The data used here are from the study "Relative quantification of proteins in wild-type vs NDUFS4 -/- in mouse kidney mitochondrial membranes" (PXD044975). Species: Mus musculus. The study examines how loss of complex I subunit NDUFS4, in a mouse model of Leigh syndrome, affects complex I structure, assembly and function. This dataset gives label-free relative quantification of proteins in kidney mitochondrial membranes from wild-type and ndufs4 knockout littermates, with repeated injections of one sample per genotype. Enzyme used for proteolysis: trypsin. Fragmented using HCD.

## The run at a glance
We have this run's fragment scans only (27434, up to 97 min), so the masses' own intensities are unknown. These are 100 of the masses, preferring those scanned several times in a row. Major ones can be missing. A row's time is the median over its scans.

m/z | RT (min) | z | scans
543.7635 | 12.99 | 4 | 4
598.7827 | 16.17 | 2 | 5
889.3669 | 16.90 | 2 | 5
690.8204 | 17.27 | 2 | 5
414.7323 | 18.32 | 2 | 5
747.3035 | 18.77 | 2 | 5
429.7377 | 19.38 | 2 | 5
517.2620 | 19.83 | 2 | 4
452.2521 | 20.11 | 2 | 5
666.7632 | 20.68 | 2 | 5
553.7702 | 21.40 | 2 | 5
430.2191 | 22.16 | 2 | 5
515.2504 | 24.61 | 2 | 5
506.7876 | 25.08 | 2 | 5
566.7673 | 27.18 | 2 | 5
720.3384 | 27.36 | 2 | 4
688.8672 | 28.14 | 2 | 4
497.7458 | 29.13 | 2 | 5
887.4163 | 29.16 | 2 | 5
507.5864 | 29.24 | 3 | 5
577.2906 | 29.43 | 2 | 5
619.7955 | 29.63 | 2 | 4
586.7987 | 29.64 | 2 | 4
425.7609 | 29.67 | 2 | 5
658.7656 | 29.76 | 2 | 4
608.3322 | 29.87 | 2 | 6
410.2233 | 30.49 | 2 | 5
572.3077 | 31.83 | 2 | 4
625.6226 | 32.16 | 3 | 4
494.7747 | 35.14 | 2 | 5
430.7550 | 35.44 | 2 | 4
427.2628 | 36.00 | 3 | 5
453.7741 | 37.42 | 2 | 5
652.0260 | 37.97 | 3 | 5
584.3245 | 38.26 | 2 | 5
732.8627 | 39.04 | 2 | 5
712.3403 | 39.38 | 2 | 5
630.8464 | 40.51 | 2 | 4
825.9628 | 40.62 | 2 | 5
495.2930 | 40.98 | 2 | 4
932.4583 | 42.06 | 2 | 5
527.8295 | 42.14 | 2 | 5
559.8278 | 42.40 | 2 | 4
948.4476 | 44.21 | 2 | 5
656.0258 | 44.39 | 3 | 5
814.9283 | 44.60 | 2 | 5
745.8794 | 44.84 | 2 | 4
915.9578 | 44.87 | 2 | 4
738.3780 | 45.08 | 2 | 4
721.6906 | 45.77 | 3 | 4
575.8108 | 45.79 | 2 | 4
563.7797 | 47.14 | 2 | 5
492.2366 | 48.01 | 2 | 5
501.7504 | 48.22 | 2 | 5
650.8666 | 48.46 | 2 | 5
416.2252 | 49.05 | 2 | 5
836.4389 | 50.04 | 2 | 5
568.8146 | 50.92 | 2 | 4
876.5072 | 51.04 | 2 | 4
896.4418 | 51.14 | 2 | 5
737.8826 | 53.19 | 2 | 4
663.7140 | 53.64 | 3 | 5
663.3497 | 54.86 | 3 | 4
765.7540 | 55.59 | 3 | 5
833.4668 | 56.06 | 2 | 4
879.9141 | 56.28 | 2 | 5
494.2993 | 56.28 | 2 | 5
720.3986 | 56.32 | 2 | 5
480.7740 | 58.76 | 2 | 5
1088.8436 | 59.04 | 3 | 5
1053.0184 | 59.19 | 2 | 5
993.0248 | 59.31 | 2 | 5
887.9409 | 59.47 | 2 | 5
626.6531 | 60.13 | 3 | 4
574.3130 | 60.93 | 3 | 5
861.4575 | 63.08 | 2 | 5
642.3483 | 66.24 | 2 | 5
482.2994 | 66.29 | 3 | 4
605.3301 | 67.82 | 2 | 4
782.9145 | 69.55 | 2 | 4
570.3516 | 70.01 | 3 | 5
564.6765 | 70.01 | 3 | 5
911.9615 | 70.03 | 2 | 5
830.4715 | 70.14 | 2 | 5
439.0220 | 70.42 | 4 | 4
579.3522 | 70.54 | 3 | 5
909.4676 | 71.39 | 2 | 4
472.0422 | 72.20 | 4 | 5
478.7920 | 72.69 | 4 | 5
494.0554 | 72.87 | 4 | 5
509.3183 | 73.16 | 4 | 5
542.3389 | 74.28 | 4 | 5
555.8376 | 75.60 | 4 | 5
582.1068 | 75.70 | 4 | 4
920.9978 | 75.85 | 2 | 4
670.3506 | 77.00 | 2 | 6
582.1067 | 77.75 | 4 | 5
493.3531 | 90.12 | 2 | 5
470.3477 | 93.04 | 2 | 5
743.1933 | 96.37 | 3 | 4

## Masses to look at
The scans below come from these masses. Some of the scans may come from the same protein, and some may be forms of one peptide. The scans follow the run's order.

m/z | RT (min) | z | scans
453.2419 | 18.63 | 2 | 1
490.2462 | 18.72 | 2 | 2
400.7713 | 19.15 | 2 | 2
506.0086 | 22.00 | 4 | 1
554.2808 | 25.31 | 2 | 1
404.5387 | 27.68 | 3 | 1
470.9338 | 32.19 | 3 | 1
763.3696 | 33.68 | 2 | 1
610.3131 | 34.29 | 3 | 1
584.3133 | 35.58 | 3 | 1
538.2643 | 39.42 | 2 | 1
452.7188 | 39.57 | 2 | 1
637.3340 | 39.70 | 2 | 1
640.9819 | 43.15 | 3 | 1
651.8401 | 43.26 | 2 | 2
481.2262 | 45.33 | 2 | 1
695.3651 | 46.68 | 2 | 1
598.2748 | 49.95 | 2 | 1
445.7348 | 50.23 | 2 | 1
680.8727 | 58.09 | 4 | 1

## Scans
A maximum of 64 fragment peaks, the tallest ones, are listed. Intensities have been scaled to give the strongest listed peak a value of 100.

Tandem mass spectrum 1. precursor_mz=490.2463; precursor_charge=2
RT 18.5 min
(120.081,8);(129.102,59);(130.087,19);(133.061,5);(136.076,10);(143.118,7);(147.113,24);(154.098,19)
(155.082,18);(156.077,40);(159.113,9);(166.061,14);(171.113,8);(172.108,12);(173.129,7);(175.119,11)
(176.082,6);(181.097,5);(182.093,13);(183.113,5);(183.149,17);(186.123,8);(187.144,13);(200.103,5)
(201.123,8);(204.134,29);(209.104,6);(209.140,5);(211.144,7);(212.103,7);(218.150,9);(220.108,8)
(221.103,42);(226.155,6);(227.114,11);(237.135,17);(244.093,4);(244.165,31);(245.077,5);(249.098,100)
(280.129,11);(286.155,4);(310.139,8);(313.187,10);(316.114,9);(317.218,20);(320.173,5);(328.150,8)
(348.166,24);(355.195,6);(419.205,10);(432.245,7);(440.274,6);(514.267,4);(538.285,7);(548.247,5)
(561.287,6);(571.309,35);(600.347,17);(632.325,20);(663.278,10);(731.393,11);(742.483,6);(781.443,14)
Sequences that fit: {"EDFRDGLK": "45%"}
Matched peaks: 120.081: imm(F) | 129.102: y1-H2O | 130.087: y1-NH3 | 147.113: y1 | 245.077: b2 | 317.218: y3 | 432.245: y4 | 548.247: b4 | 663.278: b5

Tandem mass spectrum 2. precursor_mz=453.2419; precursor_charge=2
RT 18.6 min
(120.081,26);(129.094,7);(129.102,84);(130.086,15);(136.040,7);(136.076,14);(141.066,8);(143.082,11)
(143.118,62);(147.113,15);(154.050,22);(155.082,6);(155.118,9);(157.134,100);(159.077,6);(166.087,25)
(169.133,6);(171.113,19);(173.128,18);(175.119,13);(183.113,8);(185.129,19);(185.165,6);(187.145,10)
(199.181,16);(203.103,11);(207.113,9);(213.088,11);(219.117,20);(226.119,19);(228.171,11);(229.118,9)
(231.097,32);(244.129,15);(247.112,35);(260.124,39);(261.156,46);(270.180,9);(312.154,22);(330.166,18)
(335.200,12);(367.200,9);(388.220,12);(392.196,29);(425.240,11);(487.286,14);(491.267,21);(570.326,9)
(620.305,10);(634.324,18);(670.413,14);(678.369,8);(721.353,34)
Sequences that fit: {"ALTEVMNK": "99%"}
Matched peaks: 129.102: y1-H2O | 130.086: y1-NH3 | 147.113: y1 | 157.134: a2 | 185.129: b2 | 244.129: y2-NH3 | 261.156: y2 | 312.154: int(TEV-H2O) | 330.166: int(TEV) | 392.196: y3 | 491.267: y4 | 620.305: y5 | 721.353: y6

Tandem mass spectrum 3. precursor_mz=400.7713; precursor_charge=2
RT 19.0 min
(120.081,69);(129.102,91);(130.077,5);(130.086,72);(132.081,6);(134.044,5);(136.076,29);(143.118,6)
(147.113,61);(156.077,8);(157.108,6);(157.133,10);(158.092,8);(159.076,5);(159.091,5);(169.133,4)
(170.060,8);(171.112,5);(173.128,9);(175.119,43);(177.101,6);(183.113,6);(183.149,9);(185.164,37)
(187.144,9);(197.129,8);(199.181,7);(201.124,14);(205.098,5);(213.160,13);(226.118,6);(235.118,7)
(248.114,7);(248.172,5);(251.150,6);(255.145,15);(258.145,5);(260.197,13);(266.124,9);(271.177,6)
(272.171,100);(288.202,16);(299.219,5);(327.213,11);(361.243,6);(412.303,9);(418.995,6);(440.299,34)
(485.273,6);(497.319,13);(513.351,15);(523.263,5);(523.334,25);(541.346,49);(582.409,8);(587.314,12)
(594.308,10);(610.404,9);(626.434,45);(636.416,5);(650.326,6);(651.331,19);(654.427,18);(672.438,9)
Sequences that fit: {"RGILTLK": "60%"}
Matched peaks: 129.102: y1-H2O | 130.086: y1-NH3 | 147.113: y1 | 260.197: y2 | 271.177: b5^2 | 299.219: a3 | 327.213: b3 | 361.243: y3 | 412.303: a4 | 440.299: b4 | 513.351: a5 | 523.334: b5-H2O | 541.346: b5 | 626.434: y6-H2O | 636.416: b6-H2O | 654.427: b6

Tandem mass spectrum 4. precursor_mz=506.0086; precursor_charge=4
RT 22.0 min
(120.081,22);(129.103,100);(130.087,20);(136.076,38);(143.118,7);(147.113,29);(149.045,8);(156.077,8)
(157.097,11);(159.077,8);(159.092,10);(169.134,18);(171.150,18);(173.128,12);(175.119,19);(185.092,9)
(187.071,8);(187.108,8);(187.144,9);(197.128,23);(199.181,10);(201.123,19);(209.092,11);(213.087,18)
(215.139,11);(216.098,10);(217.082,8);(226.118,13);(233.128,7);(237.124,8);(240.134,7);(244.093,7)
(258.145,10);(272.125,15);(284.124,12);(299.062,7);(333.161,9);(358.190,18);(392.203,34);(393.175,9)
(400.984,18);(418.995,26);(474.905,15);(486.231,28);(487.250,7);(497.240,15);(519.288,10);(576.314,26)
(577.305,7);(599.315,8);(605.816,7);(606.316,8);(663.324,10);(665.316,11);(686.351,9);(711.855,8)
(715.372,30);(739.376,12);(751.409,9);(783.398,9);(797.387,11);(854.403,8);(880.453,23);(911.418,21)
Sequences that fit: {"NKQDLPDAMKPHEIQEK": "90%"}
Matched peaks: 129.103: y1-H2O | 130.087: y1-NH3 | 147.113: y1 | 226.118: b2-NH3 | 258.145: y2-H2O | 284.124: int(PDA) | 392.203: y6^2 | 474.905: y12^3 | 486.231: b4 | 599.315: b5 | 605.816: y10^2 | 606.316: y10^2 iso1 | 663.324: y11^2 | 711.855: y12^2 | 783.398: y6 | 880.453: y7

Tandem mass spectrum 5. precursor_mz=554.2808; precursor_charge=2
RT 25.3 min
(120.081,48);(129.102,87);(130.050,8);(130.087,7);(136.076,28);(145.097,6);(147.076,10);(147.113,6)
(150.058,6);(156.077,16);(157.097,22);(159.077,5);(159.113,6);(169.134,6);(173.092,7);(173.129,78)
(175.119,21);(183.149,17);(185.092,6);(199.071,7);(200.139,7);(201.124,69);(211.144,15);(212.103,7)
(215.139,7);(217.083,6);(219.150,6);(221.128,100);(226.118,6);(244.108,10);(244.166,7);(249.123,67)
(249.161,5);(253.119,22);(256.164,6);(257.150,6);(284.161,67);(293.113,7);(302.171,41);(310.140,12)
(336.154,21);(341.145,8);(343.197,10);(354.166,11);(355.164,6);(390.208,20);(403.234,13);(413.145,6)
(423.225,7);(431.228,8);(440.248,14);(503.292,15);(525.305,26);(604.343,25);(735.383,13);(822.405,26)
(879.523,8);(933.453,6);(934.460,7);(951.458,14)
Sequences that fit: {"GVESMTLSQR": "90%"}
Matched peaks: 129.102: a2 | 157.097: b2 | 175.119: y1 | 284.161: int(TLS-H2O) | 302.171: int(TLS) | 355.164: b4-H2O | 390.208: y3 | 503.292: y4 | 604.343: y5 | 735.383: y6 | 822.405: y7 | 951.458: y8

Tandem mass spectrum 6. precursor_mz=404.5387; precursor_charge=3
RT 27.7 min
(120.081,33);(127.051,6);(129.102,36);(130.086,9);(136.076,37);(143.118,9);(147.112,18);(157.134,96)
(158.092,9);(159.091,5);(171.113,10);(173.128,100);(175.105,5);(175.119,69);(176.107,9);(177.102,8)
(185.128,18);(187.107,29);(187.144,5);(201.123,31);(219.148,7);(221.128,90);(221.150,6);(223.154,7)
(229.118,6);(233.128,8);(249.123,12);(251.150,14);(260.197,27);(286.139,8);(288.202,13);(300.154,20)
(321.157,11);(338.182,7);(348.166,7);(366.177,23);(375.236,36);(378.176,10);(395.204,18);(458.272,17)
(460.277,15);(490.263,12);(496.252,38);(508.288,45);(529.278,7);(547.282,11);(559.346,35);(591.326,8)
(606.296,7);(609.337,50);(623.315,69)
Sequences that fit: {"DLHIGEGDSIR": "99%"}
Matched peaks: 158.092: y1-NH3 | 175.119: y1 | 201.123: a2 | 229.118: b2 | 288.202: y2 | 338.182: a3 | 348.166: b3-H2O | 366.177: b3 | 375.236: y3 | 490.263: y4 | 547.282: y5

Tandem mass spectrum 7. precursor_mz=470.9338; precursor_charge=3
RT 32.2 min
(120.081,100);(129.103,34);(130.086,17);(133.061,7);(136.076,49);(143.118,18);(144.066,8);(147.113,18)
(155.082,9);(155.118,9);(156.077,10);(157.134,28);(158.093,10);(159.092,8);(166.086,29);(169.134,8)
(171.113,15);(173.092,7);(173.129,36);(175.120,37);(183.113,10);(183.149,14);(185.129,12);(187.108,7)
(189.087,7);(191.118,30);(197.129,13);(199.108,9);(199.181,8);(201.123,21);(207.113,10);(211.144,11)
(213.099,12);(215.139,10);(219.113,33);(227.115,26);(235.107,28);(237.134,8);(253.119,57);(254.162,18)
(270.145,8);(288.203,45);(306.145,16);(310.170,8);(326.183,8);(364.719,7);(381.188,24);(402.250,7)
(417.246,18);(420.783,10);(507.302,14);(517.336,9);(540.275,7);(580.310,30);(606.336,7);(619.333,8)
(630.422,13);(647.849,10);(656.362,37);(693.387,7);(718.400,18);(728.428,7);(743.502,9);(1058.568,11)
Sequences that fit: {"VPRPGPNIYELR": "99%"}
Matched peaks: 136.076: imm(Y) | 158.093: y1-NH3 | 169.134: a2 | 175.120: y1 | 197.129: b2 | 288.203: y2 | 417.246: y3 | 507.302: b5 | 580.310: y4 | 619.333: int(PRPGPN) | 647.849: y11-NH3^2 | 656.362: y11^2 | 693.387: y5 | 718.400: b7 | 1058.568: y9

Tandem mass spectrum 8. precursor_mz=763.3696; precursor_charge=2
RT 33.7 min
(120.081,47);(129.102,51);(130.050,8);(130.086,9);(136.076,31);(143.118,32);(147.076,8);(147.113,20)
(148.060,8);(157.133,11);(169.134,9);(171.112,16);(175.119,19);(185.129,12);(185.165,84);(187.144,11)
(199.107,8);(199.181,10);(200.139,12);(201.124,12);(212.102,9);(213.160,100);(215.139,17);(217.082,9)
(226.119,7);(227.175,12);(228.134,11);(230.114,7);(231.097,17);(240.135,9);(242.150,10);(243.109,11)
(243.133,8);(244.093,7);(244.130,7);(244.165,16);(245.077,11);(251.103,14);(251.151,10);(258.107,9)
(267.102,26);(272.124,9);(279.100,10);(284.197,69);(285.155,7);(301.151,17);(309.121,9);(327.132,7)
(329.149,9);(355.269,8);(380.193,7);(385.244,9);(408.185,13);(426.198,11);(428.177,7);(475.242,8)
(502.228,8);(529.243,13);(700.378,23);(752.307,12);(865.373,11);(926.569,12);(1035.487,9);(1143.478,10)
Sequences that fit: {"VLAVNQENEHLME": "99%"}
Matched peaks: 130.050: y1-H2O | 148.060: y1 | 185.165: a2 | 213.160: b2 | 279.100: y2 | 284.197: b3 | 285.155: int(AVN) | 380.193: int(EHL) | 529.243: y4 | 1143.478: y9

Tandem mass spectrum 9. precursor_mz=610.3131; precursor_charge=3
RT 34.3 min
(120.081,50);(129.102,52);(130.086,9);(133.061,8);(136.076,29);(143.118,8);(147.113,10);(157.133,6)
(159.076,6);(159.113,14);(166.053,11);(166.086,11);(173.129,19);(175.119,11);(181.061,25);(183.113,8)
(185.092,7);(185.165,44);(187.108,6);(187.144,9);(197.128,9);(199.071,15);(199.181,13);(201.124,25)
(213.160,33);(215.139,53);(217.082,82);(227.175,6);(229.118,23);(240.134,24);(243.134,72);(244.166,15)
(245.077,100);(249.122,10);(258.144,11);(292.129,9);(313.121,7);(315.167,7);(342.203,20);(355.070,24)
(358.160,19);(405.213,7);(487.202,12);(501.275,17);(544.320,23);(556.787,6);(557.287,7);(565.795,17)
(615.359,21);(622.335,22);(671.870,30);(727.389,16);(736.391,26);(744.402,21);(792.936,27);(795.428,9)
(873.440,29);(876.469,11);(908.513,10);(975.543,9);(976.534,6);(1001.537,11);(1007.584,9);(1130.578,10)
Sequences that fit: {"DELEVIEKEEAGSRPK": "99%"}
Matched peaks: 129.102: y1-H2O | 130.086: y1-NH3 | 147.113: y1 | 185.165: int(VI-CO) | 201.124: int(EV-CO) | 213.160: int(VI) | 215.139: int(EL-CO) | 217.082: a2 | 229.118: int(EV) | 240.134: int(EK-H2O) | 243.134: int(EL) | 244.166: y2 | 245.077: b2 | 258.144: int(EK) | 342.203: int(LEV) | 358.160: b3 | 487.202: b4 | 501.275: y9^2 | 544.320: y5 | 556.787: y10-H2O^2 | 557.287: y10-H2O^2 iso1 | 565.795: y10^2 | 615.359: y6 | 622.335: y11^2 | 671.870: y12^2 | 727.389: y13-H2O^2 | 736.391: y13^2 | 744.402: y7 | 792.936: y14^2 | 873.440: y8 | 1001.537: y9 | 1130.578: y10

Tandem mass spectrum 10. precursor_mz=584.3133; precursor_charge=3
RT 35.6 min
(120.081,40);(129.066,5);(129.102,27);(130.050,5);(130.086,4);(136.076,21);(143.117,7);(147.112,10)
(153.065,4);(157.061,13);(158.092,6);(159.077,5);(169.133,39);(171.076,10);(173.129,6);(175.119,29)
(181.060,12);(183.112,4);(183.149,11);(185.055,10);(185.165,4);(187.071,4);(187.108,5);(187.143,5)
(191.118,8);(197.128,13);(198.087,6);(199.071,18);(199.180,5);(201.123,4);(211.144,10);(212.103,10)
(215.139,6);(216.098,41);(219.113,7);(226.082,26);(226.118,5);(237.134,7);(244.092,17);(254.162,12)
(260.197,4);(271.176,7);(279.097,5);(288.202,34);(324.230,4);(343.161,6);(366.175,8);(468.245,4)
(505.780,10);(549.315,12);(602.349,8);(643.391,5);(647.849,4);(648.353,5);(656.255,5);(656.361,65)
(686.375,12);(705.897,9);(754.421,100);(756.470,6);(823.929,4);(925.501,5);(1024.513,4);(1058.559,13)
Relative to scan 7, this peptide measures about 340.14 Da heavier. The peaks in common include scan 7's y1, y2, y9 and y11^2.
Sequences that fit: {"NEPVPRPGPNIYELR": "90%"}
Matched peaks: 136.076: imm(Y) | 158.092: y1-NH3 | 169.133: int(PV-CO) | 175.119: y1 | 197.128: int(PV) | 212.103: int(PN) | 216.098: a2 | 226.082: b2-H2O | 244.092: b2 | 254.162: int(PR) | 271.176: y2-NH3 | 288.202: y2 | 366.175: int(PGPN) | 647.849: y11-NH3^2 | 648.353: y11-NH3^2 iso1 | 656.361: y11^2 | 705.897: y12^2 | 754.421: y13^2 | 1058.559: y9

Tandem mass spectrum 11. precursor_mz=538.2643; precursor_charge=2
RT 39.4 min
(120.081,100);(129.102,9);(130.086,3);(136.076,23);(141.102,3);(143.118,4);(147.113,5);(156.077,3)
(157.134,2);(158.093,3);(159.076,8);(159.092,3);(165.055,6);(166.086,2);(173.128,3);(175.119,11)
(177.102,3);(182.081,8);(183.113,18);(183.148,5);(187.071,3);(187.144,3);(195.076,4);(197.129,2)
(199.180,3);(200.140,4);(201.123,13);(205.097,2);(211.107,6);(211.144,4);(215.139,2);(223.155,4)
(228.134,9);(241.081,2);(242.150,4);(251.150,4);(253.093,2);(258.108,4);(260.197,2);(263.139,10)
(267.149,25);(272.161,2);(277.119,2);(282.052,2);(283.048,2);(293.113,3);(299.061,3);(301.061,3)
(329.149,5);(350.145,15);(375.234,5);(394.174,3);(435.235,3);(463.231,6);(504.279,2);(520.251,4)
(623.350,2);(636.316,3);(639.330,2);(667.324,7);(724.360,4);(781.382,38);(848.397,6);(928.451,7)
Sequences that fit: {"FFGGYELSR": "99%"}
Matched peaks: 120.081: imm(F) | 136.076: imm(Y) | 158.093: y1-NH3 | 173.128: int(LS-CO) | 175.119: y1 | 177.102: int(FG-CO) | 183.113: int(LS-H2O) | 201.123: int(LS) | 205.097: int(FG) | 267.149: a2 | 293.113: int(YE) | 375.234: y3 | 504.279: y4 | 724.360: y6 | 781.382: y7 | 928.451: y8

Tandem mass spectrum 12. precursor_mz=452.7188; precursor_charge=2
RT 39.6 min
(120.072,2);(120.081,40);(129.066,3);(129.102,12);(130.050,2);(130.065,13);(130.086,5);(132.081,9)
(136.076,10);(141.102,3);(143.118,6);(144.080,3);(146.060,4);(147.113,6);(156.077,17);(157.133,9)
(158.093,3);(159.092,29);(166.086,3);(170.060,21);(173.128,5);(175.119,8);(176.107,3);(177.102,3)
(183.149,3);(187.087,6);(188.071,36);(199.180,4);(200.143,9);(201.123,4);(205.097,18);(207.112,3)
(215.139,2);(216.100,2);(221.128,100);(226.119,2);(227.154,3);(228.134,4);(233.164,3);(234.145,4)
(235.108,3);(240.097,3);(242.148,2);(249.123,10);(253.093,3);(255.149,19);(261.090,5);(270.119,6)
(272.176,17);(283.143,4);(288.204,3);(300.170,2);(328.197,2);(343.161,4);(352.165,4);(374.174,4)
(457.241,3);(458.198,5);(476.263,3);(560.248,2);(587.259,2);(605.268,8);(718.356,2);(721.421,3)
Sequences that fit: {"WLFSTNH": "85%"}
Matched peaks: 120.081: imm(F) | 156.077: y1 | 159.092: imm(W) | 253.093: y2-NH3 | 270.119: y2 | 272.176: a2 | 300.170: b2 | 458.198: y4 | 587.259: y5-H2O | 605.268: y5 | 718.356: y6

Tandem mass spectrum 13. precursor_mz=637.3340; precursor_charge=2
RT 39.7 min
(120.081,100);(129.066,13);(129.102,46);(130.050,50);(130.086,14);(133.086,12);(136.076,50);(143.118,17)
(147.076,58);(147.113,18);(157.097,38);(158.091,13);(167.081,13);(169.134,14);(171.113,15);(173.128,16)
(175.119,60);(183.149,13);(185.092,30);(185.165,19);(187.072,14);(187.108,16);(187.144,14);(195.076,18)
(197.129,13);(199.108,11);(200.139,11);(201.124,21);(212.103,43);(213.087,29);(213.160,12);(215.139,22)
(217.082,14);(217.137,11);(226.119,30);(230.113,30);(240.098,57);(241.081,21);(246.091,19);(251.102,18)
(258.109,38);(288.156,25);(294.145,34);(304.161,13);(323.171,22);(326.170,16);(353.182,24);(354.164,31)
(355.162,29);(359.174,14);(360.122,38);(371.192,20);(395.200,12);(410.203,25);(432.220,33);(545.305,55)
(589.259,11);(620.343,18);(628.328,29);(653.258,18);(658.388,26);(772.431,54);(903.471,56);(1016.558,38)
Sequences that fit: {"QELEKQEELK": "90%"}
Matched peaks: 129.102: y1-H2O | 130.086: y1-NH3 | 147.113: y1 | 230.113: a2 | 240.098: b2-H2O | 241.081: b2-NH3 | 258.109: b2 | 353.182: b3-H2O | 354.164: b3-NH3 | 371.192: b3 | 628.328: b5 | 903.471: y7 | 1016.558: y8

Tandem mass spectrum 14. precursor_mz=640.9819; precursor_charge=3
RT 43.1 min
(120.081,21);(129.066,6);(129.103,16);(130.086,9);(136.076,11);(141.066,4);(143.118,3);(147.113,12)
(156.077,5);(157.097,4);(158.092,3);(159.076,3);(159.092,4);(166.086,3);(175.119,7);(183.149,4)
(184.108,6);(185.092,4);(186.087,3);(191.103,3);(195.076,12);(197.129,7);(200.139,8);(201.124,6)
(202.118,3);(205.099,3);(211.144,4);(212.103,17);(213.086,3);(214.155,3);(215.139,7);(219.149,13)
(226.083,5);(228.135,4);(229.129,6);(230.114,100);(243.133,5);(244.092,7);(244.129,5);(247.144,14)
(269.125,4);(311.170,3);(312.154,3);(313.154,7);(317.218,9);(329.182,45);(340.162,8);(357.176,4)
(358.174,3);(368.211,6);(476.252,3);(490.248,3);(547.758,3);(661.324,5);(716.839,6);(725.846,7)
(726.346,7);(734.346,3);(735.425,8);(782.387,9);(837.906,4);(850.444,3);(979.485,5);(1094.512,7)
Sequences that fit: {"AGTQIENIDEDFRDGLK": "99%"}
Matched peaks: 120.081: imm(F) | 129.066: b2 | 129.103: y1-H2O | 130.086: y1-NH3 | 141.066: int(GT-H2O) | 147.113: y1 | 159.076: int(GT) | 200.139: int(NI-CO) | 202.118: a3 | 212.103: b3-H2O | 215.139: int(IE-CO) | 226.083: int(EN-H2O) | 228.135: int(NI) | 230.114: b3 | 243.133: int(IE) | 244.092: int(EN) | 317.218: y3 | 340.162: b4-H2O | 357.176: int(IEN) | 358.174: b4 | 368.211: y6^2 | 490.248: y8^2 | 547.758: y9^2 | 661.324: y11^2 | 716.839: y12-H2O^2 | 725.846: y12^2 | 726.346: y12^2 iso1 | 782.387: y13^2 | 837.906: y14-NH3^2 | 850.444: y7 | 979.485: y8 | 1094.512: y9

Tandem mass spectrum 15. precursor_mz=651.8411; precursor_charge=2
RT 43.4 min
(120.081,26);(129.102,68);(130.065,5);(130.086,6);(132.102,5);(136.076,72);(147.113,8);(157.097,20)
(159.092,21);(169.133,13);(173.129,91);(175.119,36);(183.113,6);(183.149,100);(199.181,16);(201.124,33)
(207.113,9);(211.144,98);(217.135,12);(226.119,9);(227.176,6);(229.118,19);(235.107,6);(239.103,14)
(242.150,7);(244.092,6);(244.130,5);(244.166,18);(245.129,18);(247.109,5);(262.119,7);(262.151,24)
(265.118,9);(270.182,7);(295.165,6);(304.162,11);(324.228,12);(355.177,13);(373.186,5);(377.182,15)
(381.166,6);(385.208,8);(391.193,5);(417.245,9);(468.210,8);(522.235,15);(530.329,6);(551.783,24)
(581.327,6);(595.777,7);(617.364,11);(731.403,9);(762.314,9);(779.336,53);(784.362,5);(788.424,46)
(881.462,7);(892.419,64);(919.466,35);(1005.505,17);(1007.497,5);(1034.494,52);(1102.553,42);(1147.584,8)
Sequences that fit: {"TVPLIQEMESR": "99%"}
Matched peaks: 173.129: a2 | 175.119: y1 | 183.113: b2-H2O | 201.124: b2 | 262.151: y2 | 270.182: a3 | 324.228: int(PLI) | 373.186: y3-H2O | 381.166: y6-H2O^2 | 391.193: y3 | 522.235: y4 | 551.783: y9^2 | 581.327: int(PLIQE) | 762.314: y6-NH3 | 779.336: y6 | 892.419: y7 | 1005.505: y8 | 1102.553: y9

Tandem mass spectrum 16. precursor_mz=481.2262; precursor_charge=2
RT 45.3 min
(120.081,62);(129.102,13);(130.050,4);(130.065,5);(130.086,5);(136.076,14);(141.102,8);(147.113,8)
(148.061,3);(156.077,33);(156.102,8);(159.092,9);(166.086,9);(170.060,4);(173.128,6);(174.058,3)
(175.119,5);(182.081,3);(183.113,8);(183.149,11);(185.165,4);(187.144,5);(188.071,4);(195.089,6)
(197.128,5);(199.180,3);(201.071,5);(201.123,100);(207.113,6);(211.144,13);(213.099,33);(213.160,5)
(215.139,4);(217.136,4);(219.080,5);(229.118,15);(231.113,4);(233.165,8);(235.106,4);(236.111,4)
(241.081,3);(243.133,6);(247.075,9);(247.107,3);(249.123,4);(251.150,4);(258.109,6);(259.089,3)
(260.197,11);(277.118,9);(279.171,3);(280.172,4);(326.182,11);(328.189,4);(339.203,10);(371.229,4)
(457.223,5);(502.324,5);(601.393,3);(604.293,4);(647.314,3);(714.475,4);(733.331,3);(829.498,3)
Sequences that fit: {"DIEFMIGH": "99%"}
Matched peaks: 120.081: imm(F) | 156.077: y1 | 195.089: y2-H2O | 201.123: a2 | 213.099: y2 | 215.139: int(IE-CO) | 229.118: b2 | 243.133: int(IE) | 249.123: int(EF-CO) | 277.118: int(EF) | 326.182: y3 | 457.223: y4 | 604.293: y5 | 733.331: y6

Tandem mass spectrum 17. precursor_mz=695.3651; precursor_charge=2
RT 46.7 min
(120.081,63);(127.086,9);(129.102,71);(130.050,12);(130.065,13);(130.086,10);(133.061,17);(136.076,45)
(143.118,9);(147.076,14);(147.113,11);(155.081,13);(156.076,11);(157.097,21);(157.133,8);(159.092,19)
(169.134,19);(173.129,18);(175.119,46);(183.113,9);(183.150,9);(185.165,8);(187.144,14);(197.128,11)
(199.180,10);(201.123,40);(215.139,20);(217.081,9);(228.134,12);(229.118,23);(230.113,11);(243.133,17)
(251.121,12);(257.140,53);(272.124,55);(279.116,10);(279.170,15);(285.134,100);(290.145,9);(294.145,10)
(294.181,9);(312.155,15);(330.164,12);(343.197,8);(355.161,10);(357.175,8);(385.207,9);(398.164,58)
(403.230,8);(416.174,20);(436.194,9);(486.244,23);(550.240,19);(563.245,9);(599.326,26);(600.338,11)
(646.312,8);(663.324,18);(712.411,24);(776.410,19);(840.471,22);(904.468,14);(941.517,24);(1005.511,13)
Sequences that fit: {"GVDLTQLLNNM(ox)R": "90%"}
Matched peaks: 129.102: a2 | 157.097: b2 | 175.119: y1 | 272.124: b3 | 312.155: int(DLT-H2O) | 330.164: int(DLT) | 343.197: int(LTQ) | 385.207: b4 | 436.194: y3 | 486.244: y4-CH4SO | 550.240: y4 | 599.326: y5-CH4SO | 663.324: y5 | 712.411: y6-CH4SO | 776.410: y6 | 840.471: y7-CH4SO | 904.468: y7 | 941.517: y8-CH4SO | 1005.511: y8

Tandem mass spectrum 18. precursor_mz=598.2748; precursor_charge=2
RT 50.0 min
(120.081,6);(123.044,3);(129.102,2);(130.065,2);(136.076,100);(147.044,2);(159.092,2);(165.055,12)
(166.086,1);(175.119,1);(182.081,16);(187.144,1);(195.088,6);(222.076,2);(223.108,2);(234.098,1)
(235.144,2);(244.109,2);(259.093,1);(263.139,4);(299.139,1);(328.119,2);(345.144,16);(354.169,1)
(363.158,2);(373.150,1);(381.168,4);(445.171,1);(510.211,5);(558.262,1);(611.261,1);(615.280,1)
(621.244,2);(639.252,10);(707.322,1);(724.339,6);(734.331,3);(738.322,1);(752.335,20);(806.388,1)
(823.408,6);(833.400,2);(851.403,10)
Sequences that fit: {"HGWEELVYY": "99%"}
Matched peaks: 136.076: imm(Y) | 159.092: imm(W) | 182.081: y1 | 195.088: b2 | 235.144: int(VY-CO) | 244.109: int(GW) | 259.093: int(EE) | 263.139: int(VY) | 345.144: y2 | 363.158: b3-H2O | 373.150: int(GWE) | 381.168: b3 | 445.171: int(WEE) | 510.211: b4 | 611.261: a5 | 621.244: b5-H2O | 639.252: b5 | 724.339: a6 | 734.331: b6-H2O | 752.335: b6 | 823.408: a7 | 833.400: b7-H2O | 851.403: b7

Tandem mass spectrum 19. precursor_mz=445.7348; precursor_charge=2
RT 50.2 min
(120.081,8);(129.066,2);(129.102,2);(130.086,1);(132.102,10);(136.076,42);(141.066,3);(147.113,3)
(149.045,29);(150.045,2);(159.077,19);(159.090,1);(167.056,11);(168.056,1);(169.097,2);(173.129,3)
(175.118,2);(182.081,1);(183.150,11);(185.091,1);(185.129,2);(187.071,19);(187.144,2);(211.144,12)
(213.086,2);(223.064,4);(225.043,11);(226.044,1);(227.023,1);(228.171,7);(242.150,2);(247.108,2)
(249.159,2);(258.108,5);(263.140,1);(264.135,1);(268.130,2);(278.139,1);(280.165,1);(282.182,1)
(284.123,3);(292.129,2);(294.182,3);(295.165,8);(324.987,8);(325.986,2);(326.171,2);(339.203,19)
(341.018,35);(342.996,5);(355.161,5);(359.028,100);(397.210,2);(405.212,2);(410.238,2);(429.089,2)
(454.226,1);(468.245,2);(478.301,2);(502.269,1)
Sequences that fit: {"ALGPEEFK": "70%"}
Matched peaks: 120.081: imm(F) | 129.102: y1-H2O | 130.086: y1-NH3 | 147.113: y1 | 185.129: b2 | 242.150: b3 | 294.182: y2 | 339.203: b4 | 405.212: y3-H2O | 468.245: b5

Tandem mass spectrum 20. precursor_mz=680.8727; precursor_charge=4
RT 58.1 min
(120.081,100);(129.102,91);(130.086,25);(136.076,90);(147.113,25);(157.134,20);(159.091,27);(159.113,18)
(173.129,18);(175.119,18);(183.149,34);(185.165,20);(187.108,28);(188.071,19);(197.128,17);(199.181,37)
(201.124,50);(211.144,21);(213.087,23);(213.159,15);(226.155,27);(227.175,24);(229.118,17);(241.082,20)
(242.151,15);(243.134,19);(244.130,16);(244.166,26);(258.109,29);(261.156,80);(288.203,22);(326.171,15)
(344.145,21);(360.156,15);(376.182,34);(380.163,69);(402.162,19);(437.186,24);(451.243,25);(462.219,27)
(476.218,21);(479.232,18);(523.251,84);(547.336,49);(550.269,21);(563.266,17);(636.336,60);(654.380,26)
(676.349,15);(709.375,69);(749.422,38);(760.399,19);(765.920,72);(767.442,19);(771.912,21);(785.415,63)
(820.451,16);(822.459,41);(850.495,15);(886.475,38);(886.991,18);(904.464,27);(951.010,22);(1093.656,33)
Sequences that fit: {"KPSLDLLEQQHQLIQEALIFDNK": "99%"}
Matched peaks: 120.081: imm(F) | 129.102: y1-H2O | 130.086: y1-NH3 | 147.113: y1 | 226.155: b2 | 244.130: y2-NH3 | 261.156: y2 | 376.182: y3 | 523.251: y4 | 636.336: y5 | 654.380: b6 | 709.375: b12^2 | 749.422: y6 | 765.920: b13^2 | 820.451: y7 | 822.459: b14^2 | 904.464: y15-NH3^2 | 951.010: b16^2

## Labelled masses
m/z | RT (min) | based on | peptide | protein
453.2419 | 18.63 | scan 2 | ALTEVMNK | Nipsnap2
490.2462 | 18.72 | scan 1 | EDFRDGLK (only a guess) | Actn4 (or a close relative), if the peptide is right
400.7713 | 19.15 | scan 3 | RGILTLK (uncertain) | Actg1 (or a close relative), if the peptide is right
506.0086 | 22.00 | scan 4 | NKQDLPDAMKPHEIQEK | Arf6
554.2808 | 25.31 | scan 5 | GVESMTLSQR | Acaa1b
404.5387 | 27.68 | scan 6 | DLHIGEGDSIR | Ethe1
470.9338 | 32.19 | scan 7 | VPRPGPNIYELR | Nipsnap2
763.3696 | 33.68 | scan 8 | VLAVNQENEHLME | Actn4
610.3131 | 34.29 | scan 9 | DELEVIEKEEAGSRPK | Slc6a19
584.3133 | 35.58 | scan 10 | NEPVPRPGPNIYELR | Nipsnap2
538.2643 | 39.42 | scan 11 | FFGGYELSR | Slc25a15
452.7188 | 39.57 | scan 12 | WLFSTNH | Mtco1
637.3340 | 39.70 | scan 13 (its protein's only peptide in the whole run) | QELEKQEELK | Cand2 (rests on one peptide)
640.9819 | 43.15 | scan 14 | AGTQIENIDEDFRDGLK | Actn4
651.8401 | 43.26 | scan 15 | TVPLIQEMESR | Nipsnap2
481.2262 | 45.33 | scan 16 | DIEFMIGH | Slc6a19
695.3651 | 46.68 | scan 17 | GVDLTQLLNNM(ox)R | KRT10 of Homo sapiens (or a close relative), a contaminant
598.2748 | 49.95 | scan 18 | HGWEELVYY | Nipsnap2
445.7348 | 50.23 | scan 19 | ALGPEEFK (uncertain) | Actn4, if the peptide is right
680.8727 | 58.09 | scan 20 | KPSLDLLEQQHQLIQEALIFDNK | Actn4

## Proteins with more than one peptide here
- Scans 2, 7, 10, 15 and 18: 5 peptides of Protein NipSnap homolog 2 (Nipsnap2, O55126). These scans cover residues 131-138, 171-185 and 251-270 of its 281 residues.
- Scans 8, 14 and 20: 3 peptides of Alpha-actinin-4 (Actn4, P57780). These scans cover residues 68-84, 285-297 and 702-724 of its 912 residues. Scans 1 and 19 may belong here too.
- Scans 9 and 16: 2 peptides of Sodium-dependent neutral amino acid transporter B(0)AT1 (Slc6a19, Q9D687). These scans cover residues 19-34 and 517-524 of its 634 residues.